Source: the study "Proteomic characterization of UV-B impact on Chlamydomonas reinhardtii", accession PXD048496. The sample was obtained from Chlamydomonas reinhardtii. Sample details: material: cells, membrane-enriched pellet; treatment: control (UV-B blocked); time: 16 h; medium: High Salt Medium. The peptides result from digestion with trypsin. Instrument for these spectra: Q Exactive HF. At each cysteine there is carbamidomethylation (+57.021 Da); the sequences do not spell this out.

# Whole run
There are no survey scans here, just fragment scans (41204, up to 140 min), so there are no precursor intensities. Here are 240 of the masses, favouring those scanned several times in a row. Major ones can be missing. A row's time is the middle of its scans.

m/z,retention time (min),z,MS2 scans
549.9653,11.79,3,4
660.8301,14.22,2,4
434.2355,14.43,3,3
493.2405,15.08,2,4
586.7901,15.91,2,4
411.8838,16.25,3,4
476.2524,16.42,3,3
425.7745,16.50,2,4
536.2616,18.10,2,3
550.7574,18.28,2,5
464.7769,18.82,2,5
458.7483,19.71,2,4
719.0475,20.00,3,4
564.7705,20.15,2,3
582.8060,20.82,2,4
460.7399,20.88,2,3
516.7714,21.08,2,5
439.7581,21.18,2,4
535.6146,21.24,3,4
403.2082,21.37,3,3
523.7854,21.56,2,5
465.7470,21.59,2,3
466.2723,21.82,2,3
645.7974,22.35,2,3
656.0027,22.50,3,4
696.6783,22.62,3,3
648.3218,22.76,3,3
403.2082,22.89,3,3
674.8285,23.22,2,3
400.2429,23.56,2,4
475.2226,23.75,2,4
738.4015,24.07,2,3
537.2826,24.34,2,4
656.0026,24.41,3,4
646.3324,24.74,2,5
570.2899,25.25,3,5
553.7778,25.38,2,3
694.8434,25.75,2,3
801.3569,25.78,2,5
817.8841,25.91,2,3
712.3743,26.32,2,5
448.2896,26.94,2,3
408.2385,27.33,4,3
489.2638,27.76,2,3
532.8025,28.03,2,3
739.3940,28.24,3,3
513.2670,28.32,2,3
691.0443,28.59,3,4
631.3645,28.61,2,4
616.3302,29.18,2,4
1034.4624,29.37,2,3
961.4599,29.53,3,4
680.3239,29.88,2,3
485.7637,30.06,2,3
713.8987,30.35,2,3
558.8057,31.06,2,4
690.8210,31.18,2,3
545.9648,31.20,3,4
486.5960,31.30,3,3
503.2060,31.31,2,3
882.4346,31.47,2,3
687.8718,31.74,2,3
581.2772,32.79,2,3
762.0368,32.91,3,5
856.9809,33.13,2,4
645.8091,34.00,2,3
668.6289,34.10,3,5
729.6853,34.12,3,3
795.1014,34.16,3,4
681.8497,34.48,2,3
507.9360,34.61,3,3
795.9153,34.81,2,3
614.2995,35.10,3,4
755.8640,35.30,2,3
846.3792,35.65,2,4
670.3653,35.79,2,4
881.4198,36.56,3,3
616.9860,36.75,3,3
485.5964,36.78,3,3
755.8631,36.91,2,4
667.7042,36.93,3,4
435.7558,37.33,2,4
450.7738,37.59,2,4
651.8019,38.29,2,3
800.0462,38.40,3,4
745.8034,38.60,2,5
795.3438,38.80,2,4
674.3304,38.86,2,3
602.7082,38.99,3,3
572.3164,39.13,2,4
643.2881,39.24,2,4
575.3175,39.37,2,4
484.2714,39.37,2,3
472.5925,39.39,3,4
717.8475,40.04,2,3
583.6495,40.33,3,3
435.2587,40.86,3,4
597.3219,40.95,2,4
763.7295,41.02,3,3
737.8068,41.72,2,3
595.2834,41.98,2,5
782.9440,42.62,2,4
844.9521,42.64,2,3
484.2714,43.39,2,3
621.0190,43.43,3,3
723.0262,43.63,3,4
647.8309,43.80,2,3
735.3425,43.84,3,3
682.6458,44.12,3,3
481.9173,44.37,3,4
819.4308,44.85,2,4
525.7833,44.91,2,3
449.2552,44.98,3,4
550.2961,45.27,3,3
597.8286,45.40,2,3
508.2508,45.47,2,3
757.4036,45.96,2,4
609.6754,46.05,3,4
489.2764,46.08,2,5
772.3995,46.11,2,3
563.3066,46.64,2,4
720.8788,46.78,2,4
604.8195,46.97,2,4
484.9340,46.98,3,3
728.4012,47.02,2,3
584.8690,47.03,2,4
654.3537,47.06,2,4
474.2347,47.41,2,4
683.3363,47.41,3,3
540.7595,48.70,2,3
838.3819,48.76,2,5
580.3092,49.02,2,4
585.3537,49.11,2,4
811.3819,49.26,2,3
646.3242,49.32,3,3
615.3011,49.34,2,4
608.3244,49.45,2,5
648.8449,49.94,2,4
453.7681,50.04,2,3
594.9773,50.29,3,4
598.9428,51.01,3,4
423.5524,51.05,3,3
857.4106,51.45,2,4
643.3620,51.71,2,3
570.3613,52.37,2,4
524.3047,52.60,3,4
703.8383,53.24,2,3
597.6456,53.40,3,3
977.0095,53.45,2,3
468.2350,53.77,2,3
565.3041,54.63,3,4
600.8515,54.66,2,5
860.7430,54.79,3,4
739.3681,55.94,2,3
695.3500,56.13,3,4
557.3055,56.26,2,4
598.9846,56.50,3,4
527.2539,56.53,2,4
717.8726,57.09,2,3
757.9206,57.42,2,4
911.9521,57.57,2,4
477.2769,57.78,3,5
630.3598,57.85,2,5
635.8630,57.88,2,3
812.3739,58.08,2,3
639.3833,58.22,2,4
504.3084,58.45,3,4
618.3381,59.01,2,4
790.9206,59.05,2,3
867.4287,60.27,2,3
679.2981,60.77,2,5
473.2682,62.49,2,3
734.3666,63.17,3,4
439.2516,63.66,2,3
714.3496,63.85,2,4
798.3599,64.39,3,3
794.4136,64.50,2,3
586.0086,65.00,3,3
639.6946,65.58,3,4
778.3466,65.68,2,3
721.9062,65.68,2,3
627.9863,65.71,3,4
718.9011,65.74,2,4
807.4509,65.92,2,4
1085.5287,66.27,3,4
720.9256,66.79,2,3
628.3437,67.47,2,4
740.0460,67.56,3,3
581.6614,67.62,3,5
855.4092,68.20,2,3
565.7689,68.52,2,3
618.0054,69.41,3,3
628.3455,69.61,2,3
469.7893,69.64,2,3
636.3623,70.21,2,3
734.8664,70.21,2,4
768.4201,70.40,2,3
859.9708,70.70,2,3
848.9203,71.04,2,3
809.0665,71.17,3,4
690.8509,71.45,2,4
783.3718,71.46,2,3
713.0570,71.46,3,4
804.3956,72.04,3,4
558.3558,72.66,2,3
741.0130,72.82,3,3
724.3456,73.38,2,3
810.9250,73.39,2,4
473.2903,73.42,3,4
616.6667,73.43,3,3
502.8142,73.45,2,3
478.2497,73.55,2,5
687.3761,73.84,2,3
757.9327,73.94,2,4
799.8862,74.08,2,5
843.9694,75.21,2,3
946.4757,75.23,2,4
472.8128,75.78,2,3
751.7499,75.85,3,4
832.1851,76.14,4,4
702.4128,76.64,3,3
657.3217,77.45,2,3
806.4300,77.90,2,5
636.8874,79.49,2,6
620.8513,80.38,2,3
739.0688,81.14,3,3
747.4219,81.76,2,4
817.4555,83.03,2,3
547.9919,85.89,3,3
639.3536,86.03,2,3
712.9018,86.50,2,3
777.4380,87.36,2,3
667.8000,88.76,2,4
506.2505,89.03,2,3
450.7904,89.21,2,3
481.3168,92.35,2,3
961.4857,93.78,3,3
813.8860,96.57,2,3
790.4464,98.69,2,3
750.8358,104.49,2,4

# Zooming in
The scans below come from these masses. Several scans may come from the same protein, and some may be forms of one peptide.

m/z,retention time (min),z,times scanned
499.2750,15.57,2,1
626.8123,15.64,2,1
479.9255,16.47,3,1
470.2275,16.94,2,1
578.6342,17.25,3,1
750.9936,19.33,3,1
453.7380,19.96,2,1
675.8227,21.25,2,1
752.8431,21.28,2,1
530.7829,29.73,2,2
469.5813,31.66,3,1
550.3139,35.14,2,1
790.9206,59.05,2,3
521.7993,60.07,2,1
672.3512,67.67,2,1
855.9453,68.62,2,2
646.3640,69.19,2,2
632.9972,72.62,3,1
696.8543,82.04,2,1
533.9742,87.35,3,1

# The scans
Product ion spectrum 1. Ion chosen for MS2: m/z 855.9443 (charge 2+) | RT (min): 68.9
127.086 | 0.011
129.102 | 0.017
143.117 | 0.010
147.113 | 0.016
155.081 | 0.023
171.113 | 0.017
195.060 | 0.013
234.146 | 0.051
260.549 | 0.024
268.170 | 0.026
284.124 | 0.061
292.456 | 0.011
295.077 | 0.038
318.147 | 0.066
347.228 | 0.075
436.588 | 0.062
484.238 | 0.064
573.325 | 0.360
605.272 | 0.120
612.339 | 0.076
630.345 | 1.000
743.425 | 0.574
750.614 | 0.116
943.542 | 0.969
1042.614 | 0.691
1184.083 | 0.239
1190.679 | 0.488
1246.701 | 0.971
Top hit: VAM[Oxidation]M[Oxidation]GFVSILGPELSK
Est. probability: 0.99
Next best: none
From: Lhc-like protein Lhl1 (Lhl1, Q5W9T4)
Annotated peaks: internal-GP-CO 127.09; y1-H2O+ 129.10; a2+ 143.12; y1+ 147.11; internal-GP 155.08; b2+ 171.11; y2+ 234.15; internal-GPE 284.12; internal-M[Oxidation]M[Oxidation] 295.08; b3+ 318.15; y3+ 347.23; y5+ 573.33; b6-CH4SO+ 605.27; y6-H2O+ 612.34; y6+ 630.35; y7+ 743.43; y9+ 943.54; y10+ 1042.61; y12+ 1246.70

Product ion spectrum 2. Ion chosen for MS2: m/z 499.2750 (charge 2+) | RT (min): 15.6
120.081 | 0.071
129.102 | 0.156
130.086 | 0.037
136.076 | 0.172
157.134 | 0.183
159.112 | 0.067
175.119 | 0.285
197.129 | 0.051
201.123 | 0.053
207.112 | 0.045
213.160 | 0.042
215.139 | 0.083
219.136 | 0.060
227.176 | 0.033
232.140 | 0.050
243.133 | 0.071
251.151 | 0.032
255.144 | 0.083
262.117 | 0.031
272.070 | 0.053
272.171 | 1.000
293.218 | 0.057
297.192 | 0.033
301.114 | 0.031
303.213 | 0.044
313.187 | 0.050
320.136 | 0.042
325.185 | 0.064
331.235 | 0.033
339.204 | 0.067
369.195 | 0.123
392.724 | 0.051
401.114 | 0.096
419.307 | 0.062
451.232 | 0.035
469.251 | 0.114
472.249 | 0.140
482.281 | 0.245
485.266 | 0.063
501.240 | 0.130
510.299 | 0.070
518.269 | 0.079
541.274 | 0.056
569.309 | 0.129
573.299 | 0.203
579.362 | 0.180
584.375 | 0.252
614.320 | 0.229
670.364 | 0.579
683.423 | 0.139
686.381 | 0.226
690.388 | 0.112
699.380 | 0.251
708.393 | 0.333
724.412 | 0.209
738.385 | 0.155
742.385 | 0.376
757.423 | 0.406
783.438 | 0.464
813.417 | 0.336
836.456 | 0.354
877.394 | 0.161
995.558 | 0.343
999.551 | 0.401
Top hit: ALAGALGGDPR
Est. probability: 0.99
Next best: none
From: Uncharacterized protein (CHLRE_12g501800v5, A8IJC4)
Annotated peaks: a2+ 157.13; y1+ 175.12; y2-NH3+ 255.14; y2+ 272.17; b4+ 313.19; y5+ 501.24; y6+ 614.32; y8+ 742.39; y9+ 813.42

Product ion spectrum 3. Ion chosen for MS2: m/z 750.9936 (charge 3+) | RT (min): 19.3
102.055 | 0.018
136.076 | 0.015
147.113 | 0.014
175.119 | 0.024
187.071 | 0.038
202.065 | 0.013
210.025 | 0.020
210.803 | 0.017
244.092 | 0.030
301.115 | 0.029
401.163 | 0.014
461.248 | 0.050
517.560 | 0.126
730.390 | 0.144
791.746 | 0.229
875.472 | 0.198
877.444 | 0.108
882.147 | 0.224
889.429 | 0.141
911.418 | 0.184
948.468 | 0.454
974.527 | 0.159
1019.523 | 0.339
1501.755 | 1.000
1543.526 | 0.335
Top hit: GGEGEGAEDSDDIAAAKEAEAMK
Est. probability: 0.90
Next best: none
From: Uncharacterized protein (CHLRE_16g659950v5, A8J8M5)
Annotated peaks: E immonium 102.06; y1+ 147.11; b3+ 244.09; b4+ 301.12; y8+ 877.44; y18++ 911.42; y9+ 948.47; y10+ 1019.52

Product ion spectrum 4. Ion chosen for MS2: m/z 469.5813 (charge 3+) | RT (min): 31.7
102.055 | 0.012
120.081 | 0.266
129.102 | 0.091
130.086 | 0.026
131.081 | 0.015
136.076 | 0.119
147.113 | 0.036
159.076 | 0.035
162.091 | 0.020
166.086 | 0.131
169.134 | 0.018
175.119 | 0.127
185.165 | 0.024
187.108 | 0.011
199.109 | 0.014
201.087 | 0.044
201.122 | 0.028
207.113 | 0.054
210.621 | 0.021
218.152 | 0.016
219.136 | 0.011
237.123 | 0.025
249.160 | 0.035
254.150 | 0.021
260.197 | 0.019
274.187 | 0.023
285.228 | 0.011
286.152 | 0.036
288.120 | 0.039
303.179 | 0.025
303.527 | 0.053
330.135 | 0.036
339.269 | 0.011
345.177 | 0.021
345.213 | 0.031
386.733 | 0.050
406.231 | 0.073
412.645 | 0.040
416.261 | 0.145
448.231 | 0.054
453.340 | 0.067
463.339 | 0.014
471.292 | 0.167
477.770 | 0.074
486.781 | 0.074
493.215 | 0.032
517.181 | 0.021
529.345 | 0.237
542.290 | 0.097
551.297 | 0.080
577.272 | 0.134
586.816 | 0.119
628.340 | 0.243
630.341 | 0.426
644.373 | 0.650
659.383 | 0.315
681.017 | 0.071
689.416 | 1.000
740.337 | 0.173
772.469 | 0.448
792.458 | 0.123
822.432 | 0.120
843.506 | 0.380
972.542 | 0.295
Top hit: FSAEEAKDLIQR
Est. probability: 0.99
Next best: none
From: MPN domain-containing protein (CHLRE_01g016050v5, A0A2K3E5Q8)
Annotated peaks: E immonium 102.06; F immonium 120.08; internal-SA-CO 131.08; internal-SA 159.08; y1+ 175.12; internal-AE 201.09; a2+ 207.11; y2-NH3+ 286.15; internal-SAE 288.12; y2+ 303.18; y6++ 386.73; y3+ 416.26; y8-H2O++ 477.77; y8++ 486.78; y4+ 529.35; y9-H2O++ 542.29; y9++ 551.30; y10++ 586.82; y11++ 630.34; y5+ 644.37; y6+ 772.47; y7+ 843.51; y8+ 972.54

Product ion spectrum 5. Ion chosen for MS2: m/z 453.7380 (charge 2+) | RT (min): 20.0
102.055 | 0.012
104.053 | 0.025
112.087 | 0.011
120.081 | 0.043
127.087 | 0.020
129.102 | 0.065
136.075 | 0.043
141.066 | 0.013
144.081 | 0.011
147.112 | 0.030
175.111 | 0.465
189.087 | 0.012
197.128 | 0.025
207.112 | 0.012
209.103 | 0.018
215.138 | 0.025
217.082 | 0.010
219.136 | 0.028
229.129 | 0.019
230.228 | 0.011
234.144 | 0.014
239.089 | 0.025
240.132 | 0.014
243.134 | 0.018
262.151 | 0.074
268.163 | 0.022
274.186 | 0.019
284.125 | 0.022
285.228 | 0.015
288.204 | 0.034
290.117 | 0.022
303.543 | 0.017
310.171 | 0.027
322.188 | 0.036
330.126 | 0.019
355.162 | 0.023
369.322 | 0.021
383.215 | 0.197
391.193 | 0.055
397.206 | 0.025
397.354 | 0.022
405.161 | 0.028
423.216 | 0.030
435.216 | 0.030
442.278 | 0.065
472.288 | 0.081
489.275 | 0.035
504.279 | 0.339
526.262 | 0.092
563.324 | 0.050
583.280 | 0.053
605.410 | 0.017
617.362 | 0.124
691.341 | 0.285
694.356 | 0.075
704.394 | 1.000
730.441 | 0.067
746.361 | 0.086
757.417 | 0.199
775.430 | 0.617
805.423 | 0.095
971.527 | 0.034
Top hit: MASLLESR
Est. probability: 0.99
Next best: none
From: Uncharacterized protein (CHLRE_10g452450v5, A0A2K3DB95)
Annotated peaks: E immonium 102.06; M immonium 104.05; R-NH3 immonium 112.09; internal-ES-CO 189.09; internal-LE-CO 215.14; internal-ES 217.08; internal-LE 243.13; y2+ 262.15; b3+ 290.12; y3+ 391.19; y4+ 504.28; y5+ 617.36; y6+ 704.39; y7-H2O+ 757.42; y7+ 775.43

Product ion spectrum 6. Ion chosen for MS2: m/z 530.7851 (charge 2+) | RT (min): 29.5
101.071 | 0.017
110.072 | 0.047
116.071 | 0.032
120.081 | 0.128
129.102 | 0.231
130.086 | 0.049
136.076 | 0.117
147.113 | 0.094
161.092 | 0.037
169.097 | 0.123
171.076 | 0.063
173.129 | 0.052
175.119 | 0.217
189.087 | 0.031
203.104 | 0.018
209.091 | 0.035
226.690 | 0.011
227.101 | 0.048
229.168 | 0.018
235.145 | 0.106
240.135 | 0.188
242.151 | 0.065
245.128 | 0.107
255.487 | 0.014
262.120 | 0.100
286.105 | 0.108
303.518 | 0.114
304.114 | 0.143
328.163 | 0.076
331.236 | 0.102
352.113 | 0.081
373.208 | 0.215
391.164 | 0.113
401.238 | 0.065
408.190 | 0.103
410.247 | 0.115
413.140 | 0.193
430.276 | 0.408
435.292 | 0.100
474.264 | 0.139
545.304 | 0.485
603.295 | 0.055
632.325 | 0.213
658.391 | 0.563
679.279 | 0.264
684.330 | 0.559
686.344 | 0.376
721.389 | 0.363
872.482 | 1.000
Top hit: STDVIDAIAR
Est. probability: 0.99
Next best: none
From: NADH dehydrogenase [ubiquinone] flavoprotein 1, mitochondrial (CHLRE_10g422600v5, A8ICJ1)
Annotated peaks: a2+ 161.09; b2-H2O+ 171.08; y1+ 175.12; b2+ 189.09; b3-H2O+ 286.11; b3+ 304.11; y4+ 430.28; y5+ 545.30; y6+ 658.39; b7-H2O+ 684.33; y8+ 872.48

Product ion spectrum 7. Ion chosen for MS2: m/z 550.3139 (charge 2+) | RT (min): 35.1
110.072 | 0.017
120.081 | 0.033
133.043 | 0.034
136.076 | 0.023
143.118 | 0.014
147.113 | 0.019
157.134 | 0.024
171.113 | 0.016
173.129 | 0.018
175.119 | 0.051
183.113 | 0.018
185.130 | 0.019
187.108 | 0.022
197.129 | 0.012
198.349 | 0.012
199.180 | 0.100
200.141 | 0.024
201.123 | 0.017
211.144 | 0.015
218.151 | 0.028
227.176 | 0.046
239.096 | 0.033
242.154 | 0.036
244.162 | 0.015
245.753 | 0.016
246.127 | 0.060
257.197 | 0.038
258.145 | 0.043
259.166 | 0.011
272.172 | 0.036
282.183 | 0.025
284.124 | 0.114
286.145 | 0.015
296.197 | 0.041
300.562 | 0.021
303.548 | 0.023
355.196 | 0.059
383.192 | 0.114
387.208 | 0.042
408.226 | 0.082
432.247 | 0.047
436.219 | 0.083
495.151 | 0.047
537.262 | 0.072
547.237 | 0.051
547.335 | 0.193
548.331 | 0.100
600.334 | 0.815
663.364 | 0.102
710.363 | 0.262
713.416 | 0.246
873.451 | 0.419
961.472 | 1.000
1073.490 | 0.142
Top hit: ILCLPADVAK
Est. probability: 0.99
Next best: none
From: Uncharacterized protein (CHLRE_10g452450v5, A0A2K3DB95)
Annotated peaks: C(cam) immonium 133.04; y1+ 147.11; a2+ 199.18; y2-H2O+ 200.14; y2-NH3+ 201.12; y2+ 218.15; b2+ 227.18; internal-LPA 282.18; internal-PAD 284.12; internal-PADV 383.19; b3+ 387.21; y4+ 432.25; y6+ 600.33; y7+ 713.42; y8+ 873.45

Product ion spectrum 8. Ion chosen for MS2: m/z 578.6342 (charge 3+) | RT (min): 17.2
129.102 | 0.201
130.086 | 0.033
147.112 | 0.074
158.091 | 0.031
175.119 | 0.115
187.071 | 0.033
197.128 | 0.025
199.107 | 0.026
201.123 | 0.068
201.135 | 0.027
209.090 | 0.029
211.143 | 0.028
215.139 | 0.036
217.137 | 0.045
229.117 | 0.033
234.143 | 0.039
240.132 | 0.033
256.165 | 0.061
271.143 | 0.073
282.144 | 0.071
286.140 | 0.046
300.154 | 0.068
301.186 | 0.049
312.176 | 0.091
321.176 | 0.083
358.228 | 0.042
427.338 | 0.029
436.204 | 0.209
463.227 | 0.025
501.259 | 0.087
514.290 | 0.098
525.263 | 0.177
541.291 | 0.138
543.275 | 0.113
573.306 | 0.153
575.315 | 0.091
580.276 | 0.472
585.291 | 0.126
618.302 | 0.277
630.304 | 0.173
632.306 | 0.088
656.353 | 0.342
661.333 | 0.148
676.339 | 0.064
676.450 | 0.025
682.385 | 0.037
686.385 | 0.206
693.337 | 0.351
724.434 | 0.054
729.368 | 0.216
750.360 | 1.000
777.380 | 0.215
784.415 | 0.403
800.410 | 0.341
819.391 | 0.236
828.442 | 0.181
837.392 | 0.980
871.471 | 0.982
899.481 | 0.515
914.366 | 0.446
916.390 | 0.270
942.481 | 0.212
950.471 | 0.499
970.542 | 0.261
Top hit: DKPTTLQLSGGSIDSSK
Est. probability: 0.99
Next best: none
From: Methyltransferase (CHLRE_12g500500v5, A0A2K3D3B1)
Annotated peaks: y1-H2O+ 129.10; y1-NH3+ 130.09; y1+ 147.11; internal-TL-H2O 197.13; internal-PT 199.11; internal-LS 201.12; internal-TL 215.14; internal-ID 229.12; y2+ 234.14; internal-PTT-H2O 282.14; internal-PTT 300.15; y3+ 321.18; y4+ 436.20; b5-H2O+ 525.26; internal-PTTLQ 541.29; b5+ 543.28; y6-H2O+ 618.30; b6+ 656.35; y7+ 693.34; y8+ 750.36; b7+ 784.42; y9-H2O+ 819.39; y9+ 837.39; y10+ 950.47

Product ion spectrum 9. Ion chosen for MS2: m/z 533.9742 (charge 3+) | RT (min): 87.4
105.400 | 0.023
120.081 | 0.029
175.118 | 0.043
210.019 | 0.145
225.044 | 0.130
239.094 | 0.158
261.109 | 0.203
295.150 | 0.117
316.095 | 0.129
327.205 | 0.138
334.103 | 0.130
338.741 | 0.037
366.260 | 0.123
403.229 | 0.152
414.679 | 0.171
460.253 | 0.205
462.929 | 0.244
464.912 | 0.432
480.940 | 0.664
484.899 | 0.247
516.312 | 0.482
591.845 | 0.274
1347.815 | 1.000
Top hit: VLNFVVPDSLLVER
Est. probability: 0.90
Next best: none
From: adenylate kinase (CHLRE_12g557600v5, A0A2K3D5Q3)
Annotated peaks: F immonium 120.08; y1+ 175.12; b3+ 327.21; y3+ 403.23; y4+ 516.31

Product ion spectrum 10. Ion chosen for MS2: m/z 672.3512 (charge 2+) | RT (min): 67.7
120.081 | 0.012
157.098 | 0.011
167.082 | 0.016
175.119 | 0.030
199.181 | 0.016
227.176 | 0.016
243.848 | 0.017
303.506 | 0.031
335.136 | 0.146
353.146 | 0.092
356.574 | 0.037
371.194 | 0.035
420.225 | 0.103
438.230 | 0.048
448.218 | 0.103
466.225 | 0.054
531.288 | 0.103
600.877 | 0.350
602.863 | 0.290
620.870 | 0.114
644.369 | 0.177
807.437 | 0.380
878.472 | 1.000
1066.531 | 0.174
Top hit: [Gln->pyro-Glu]-QGPSLAYLEQVR
Est. probability: 0.99
Next best: none
From: Nucleolar GTP-binding protein 1 (CHLRE_10g459500v5, A0A2K3DBT0)
Annotated peaks: y1+ 175.12; b4-H2O+ 335.14; b4+ 353.15; internal-LEQ 371.19; b5-H2O+ 448.22; b5+ 466.23; y4+ 531.29; y5+ 644.37; y6+ 807.44; y7+ 878.47

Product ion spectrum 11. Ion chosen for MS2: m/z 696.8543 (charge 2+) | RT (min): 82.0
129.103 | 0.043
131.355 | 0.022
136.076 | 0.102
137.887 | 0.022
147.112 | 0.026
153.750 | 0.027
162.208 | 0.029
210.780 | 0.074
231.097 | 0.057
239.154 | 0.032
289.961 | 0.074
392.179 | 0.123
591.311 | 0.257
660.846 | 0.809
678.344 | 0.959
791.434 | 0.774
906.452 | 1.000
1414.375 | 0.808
Top hit: [Gln->pyro-Glu]-QVLYDLSSSLER
Est. probability: 0.90
Next best: none
From: Uncharacterized protein (CHLRE_01g019200v5, A0A2K3E5Y2)
Annotated peaks: Y immonium 136.08; internal-LYD 392.18; y5+ 591.31; y6+ 678.34; y7+ 791.43; y8+ 906.45

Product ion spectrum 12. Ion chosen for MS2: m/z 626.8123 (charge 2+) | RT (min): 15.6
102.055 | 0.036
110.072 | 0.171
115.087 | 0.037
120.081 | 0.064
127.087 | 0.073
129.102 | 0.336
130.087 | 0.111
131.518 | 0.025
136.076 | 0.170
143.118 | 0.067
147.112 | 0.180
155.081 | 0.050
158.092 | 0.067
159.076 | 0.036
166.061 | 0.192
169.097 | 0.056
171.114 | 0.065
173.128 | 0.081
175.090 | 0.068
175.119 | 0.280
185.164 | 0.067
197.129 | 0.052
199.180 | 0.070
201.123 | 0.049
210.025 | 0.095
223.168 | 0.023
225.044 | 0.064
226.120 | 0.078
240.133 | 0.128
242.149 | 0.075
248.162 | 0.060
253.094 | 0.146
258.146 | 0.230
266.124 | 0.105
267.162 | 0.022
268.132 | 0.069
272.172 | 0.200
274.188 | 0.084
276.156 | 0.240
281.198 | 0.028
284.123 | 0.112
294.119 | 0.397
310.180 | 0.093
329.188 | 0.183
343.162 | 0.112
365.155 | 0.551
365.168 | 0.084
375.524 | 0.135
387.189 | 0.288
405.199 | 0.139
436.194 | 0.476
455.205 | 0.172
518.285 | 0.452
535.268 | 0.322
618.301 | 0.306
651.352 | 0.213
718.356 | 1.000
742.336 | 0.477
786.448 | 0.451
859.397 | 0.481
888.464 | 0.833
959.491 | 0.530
Top hit: [Formyl]-HQAAVAELEEK
Est. probability: 0.90
Next best: none
From: 60S ribosomal protein L13a (CHLRE_12g532550v5, A0A2K3D4X3)
Annotated peaks: E immonium 102.06; H immonium 110.07; y1-H2O+ 129.10; y1-NH3+ 130.09; internal-AV-CO 143.12; y1+ 147.11; b1+ 166.06; internal-AV 171.11; internal-AAV 242.15; y2-H2O+ 258.15; a2+ 266.12; b5++ 268.13; y2+ 276.16; b2+ 294.12; b3+ 365.16; y3-H2O+ 387.19; y3+ 405.20; b4+ 436.19; y4+ 518.29; b5+ 535.27; precursor-NH3++ 618.30; y6+ 718.36; y8+ 888.46; y9+ 959.49

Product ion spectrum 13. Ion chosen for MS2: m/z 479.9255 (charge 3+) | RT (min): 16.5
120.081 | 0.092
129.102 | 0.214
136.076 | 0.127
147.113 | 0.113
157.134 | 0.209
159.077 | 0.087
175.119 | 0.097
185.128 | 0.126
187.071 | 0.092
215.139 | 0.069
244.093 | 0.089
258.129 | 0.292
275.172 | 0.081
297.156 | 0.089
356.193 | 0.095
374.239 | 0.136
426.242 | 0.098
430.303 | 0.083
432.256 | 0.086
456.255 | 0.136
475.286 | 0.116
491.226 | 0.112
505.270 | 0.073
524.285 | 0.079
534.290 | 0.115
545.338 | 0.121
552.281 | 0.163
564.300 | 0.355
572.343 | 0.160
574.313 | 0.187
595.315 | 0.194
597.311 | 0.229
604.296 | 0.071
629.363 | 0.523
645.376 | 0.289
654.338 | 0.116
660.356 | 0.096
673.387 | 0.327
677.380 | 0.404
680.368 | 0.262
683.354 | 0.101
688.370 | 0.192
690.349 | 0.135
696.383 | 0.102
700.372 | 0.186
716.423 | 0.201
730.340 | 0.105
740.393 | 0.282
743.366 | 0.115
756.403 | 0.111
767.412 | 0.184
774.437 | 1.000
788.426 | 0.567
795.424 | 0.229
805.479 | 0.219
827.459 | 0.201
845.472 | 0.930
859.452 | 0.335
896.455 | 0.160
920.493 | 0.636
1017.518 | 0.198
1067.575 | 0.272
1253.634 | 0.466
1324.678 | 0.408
Top hit: LAGEFDKLSTTQK
Est. probability: 0.99
Next best: none
From: Methyltransferase (CHLRE_12g500500v5, A0A2K3D3B1)
Annotated peaks: F immonium 120.08; y1-H2O+ 129.10; y1+ 147.11; a2+ 157.13; b2+ 185.13; y2+ 275.17; y9++ 534.29; y5+ 564.30; y6-NH3+ 660.36; y6+ 677.38; b7-H2O+ 743.37; y7+ 805.48; y8+ 920.49; y9+ 1067.58; y11+ 1253.63; y12+ 1324.68

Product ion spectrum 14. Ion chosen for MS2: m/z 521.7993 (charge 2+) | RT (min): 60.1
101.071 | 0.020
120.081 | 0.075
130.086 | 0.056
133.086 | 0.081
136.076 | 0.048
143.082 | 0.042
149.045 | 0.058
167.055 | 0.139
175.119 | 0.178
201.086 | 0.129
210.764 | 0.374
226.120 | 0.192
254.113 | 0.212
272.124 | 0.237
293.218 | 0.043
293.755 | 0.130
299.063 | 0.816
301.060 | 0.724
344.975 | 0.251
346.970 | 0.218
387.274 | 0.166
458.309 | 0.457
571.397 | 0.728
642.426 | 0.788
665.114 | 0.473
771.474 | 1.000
Top hit: [Acetyl]-ASAEALAVLR
Est. probability: 0.99
Next best: none
From: Uncharacterized protein (CHLRE_09g386550v5, A8J1B8)
Annotated peaks: y1+ 175.12; b2+ 201.09; b3-H2O+ 254.11; b3+ 272.12; y3+ 387.27; y4+ 458.31; y5+ 571.40; y6+ 642.43; y7+ 771.47

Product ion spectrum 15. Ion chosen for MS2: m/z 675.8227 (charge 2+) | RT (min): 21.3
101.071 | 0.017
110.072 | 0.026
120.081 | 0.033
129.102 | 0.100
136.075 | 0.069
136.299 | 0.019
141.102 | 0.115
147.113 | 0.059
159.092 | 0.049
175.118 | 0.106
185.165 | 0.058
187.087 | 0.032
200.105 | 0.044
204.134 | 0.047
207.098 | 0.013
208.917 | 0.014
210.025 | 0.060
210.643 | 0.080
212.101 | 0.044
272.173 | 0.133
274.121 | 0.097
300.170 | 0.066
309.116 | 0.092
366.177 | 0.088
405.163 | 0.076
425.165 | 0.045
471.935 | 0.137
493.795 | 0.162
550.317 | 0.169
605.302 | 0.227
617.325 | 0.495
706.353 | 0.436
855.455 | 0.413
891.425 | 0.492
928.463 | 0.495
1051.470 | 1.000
Top hit: LWDTETGQCIK
Est. probability: 0.90
Next best: none
From: Pre-mRNA-processing factor 17 (CHLRE_04g226450v5, A0A2K3DUN6)
Annotated peaks: Q immonium 101.07; y1-H2O+ 129.10; y1+ 147.11; W immonium 159.09; a2+ 272.17; b2+ 300.17; y5+ 605.30; y6+ 706.35; y9+ 1051.47

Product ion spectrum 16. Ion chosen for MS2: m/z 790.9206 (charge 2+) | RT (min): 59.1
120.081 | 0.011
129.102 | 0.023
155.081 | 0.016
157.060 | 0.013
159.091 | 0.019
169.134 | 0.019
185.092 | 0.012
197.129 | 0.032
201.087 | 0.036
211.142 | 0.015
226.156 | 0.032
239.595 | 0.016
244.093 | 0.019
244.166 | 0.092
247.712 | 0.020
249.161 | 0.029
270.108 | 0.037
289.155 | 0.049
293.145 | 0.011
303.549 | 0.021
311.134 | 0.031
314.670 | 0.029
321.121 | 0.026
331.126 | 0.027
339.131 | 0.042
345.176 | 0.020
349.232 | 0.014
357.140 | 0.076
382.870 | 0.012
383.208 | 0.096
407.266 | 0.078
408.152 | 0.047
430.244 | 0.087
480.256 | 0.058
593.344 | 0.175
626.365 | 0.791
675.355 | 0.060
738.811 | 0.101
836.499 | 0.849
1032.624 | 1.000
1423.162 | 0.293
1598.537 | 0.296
Top hit: EASSSSPVPIPVWPK
Est. probability: 0.90
Next best: none
From: Lhc-like protein Lhl1 (Lhl1, Q5W9T4)
Annotated peaks: y1-H2O+ 129.10; W immonium 159.09; internal-PV-CO 169.13; internal-SP 185.09; internal-PV 197.13; b2+ 201.09; internal-PI 211.14; y2-H2O+ 226.16; y2+ 244.17; b3-H2O+ 270.11; b4-H2O+ 357.14; internal-PVW 383.21; internal-PVPI 407.27; y3+ 430.24; internal-PIPVW 593.34; y5+ 626.37; y7+ 836.50; y9+ 1032.62

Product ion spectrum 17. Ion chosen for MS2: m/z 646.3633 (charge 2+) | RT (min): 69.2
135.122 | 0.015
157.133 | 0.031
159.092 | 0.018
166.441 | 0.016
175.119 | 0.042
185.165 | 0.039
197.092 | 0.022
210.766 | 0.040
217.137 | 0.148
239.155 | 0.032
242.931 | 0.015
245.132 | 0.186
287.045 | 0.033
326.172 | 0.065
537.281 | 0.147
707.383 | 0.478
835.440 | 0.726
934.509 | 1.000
Top hit: MLLVQAVSQFR
Est. probability: 0.99
Next best: none
From: Uncharacterized protein (CHLRE_10g452450v5, A0A2K3DB95)
Annotated peaks: y1+ 175.12; a2+ 217.14; b2+ 245.13; y4+ 537.28; y6+ 707.38; y7+ 835.44; y8+ 934.51

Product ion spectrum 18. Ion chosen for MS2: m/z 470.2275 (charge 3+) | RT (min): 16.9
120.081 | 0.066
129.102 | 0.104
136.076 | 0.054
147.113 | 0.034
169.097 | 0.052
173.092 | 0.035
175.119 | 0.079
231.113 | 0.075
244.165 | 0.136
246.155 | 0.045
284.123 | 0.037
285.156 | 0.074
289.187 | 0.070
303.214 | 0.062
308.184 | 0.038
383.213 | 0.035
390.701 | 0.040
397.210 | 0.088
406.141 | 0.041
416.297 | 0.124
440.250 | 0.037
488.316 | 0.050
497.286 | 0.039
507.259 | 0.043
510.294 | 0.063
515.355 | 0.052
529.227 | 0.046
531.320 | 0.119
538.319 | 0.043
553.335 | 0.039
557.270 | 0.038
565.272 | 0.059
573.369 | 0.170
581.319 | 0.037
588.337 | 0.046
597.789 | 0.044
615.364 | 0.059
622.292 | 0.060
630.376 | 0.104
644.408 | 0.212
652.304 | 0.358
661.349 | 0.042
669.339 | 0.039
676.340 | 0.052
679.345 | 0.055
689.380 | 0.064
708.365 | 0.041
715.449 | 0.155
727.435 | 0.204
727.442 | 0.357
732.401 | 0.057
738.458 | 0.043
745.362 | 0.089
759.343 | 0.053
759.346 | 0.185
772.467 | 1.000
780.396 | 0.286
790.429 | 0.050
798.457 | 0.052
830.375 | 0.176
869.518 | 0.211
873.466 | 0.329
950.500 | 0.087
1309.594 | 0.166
Top hit: VDDEGLKSFENR
Est. probability: 0.99
Next best: none
From: MPN domain-containing protein (CHLRE_01g016050v5, A0A2K3E5Q8)
Annotated peaks: F immonium 120.08; y1+ 175.12; y6++ 390.70; y4+ 565.27; y10++ 597.79; y5+ 652.30; y6+ 780.40; y8+ 950.50; y11+ 1309.59

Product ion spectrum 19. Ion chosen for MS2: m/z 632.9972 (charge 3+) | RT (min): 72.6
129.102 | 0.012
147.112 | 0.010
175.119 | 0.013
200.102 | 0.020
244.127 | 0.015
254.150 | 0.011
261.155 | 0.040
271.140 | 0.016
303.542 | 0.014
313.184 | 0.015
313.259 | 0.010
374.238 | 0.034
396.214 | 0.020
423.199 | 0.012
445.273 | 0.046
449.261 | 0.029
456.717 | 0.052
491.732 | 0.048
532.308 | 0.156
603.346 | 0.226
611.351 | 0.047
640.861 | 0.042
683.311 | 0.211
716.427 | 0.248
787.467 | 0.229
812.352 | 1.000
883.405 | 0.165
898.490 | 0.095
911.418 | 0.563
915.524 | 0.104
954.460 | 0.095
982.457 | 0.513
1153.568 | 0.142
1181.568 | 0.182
Top hit: ADRPQDEVAQAIASALNK
Est. probability: 0.99
Next best: none
From: adenylate kinase (CHLRE_12g557600v5, A0A2K3D5Q3)
Annotated peaks: y1-H2O+ 129.10; y1+ 147.11; internal-AQ 200.10; y2-NH3+ 244.13; y2+ 261.16; internal-AQA 271.14; internal-QAI 313.18; y3+ 374.24; b4-NH3+ 423.20; y4+ 445.27; y9-H2O++ 449.26; b9++ 491.73; y5+ 532.31; y6+ 603.35; b6+ 683.31; y7+ 716.43; y8+ 787.47; b7+ 812.35; y9-NH3+ 898.49; b8+ 911.42; y9+ 915.52; a9+ 954.46; b9+ 982.46

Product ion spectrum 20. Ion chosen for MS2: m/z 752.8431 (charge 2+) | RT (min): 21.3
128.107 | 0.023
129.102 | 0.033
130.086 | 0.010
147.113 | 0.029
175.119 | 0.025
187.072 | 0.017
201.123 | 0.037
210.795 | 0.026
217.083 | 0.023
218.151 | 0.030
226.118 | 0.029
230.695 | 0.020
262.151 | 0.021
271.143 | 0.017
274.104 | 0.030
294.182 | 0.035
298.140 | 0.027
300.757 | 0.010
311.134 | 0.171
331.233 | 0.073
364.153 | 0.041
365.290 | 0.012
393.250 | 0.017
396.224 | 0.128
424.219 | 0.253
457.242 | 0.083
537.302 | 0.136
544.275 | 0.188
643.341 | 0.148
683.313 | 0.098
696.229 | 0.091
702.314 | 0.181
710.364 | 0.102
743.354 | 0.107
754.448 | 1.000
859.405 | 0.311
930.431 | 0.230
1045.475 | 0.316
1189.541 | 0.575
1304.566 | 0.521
Top hit: VTDGSGETDVSYFK
Est. probability: 0.99
Next best: none
From: Uncharacterized protein (CHLRE_10g452450v5, A0A2K3DB95)
Annotated peaks: y1-H2O+ 129.10; y1-NH3+ 130.09; y1+ 147.11; internal-GE 187.07; b2+ 201.12; internal-TD 217.08; internal-TDG 274.10; y2+ 294.18; b3-H2O+ 298.14; y3+ 457.24; y4+ 544.28; y5+ 643.34; y7+ 859.41; y9+ 1045.48; y11+ 1189.54; y12+ 1304.57

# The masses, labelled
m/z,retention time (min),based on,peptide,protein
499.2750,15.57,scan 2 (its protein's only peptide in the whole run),ALAGALGGDPR,Uncharacterized protein (A8IJC4) (rests on one peptide)
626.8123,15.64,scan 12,[Formyl]-HQAAVAELEEK,60S ribosomal protein L13a (A0A2K3D4X3)
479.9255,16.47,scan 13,LAGEFDKLSTTQK,Methyltransferase (A0A2K3D3B1)
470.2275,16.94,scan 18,VDDEGLKSFENR,MPN domain-containing protein (A0A2K3E5Q8)
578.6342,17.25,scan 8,DKPTTLQLSGGSIDSSK,Methyltransferase (A0A2K3D3B1)
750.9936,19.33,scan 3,GGEGEGAEDSDDIAAAKEAEAMK,Uncharacterized protein (A8J8M5)
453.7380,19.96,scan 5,MASLLESR,Uncharacterized protein (A0A2K3DB95)
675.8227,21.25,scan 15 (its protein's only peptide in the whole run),LWDTETGQCIK,Pre-mRNA-processing factor 17 (A0A2K3DUN6) (rests on one peptide)
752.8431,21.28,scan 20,VTDGSGETDVSYFK,Uncharacterized protein (A0A2K3DB95)
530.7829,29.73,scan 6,STDVIDAIAR,"NADH dehydrogenase [ubiquinone] flavoprotein 1, mitochondrial (A8ICJ1)"
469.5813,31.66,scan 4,FSAEEAKDLIQR,MPN domain-containing protein (A0A2K3E5Q8)
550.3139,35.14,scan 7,ILCLPADVAK,Uncharacterized protein (A0A2K3DB95)
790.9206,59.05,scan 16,EASSSSPVPIPVWPK,Lhl1
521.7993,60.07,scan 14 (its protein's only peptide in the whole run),[Acetyl]-ASAEALAVLR,Uncharacterized protein (A8J1B8) (rests on one peptide)
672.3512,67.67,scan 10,[Gln->pyro-Glu]-QGPSLAYLEQVR,Nucleolar GTP-binding protein 1 (A0A2K3DBT0)
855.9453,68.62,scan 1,VAM[Oxidation]M[Oxidation]GFVSILGPELSK,Lhl1
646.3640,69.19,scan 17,MLLVQAVSQFR,Uncharacterized protein (A0A2K3DB95)
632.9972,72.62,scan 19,ADRPQDEVAQAIASALNK,adenylate kinase (A0A2K3D5Q3)
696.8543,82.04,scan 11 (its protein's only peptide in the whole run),[Gln->pyro-Glu]-QVLYDLSSSLER,Uncharacterized protein (A0A2K3E5Y2) (rests on one peptide)
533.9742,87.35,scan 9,VLNFVVPDSLLVER,adenylate kinase (A0A2K3D5Q3)

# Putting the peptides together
- Scans 1 and 16: 2 peptides of Lhc-like protein Lhl1 (Lhl1, Q5W9T4). These scans cover residues 30-44 and 67-82 of its 175 residues.
- Scans 4 and 18: 2 peptides of MPN domain-containing protein (CHLRE_01g016050v5, A0A2K3E5Q8). These scans cover residues 1165-1176 and 1296-1307 of its 2398 residues.
- Scans 5, 7, 17 and 20: 4 peptides of Uncharacterized protein (CHLRE_10g452450v5, A0A2K3DB95). These scans cover residues 516-523, 543-552, 899-912 and 940-950 of its 1046 residues.
- Scans 8 and 13: 2 peptides of Methyltransferase (CHLRE_12g500500v5, A0A2K3D3B1). These scans cover residues 16-28 and 53-69 of its 405 residues.
- Scans 9 and 19: 2 peptides of adenylate kinase (CHLRE_12g557600v5, A0A2K3D5Q3). These scans cover residues 138-151 and 223-240 of its 240 residues.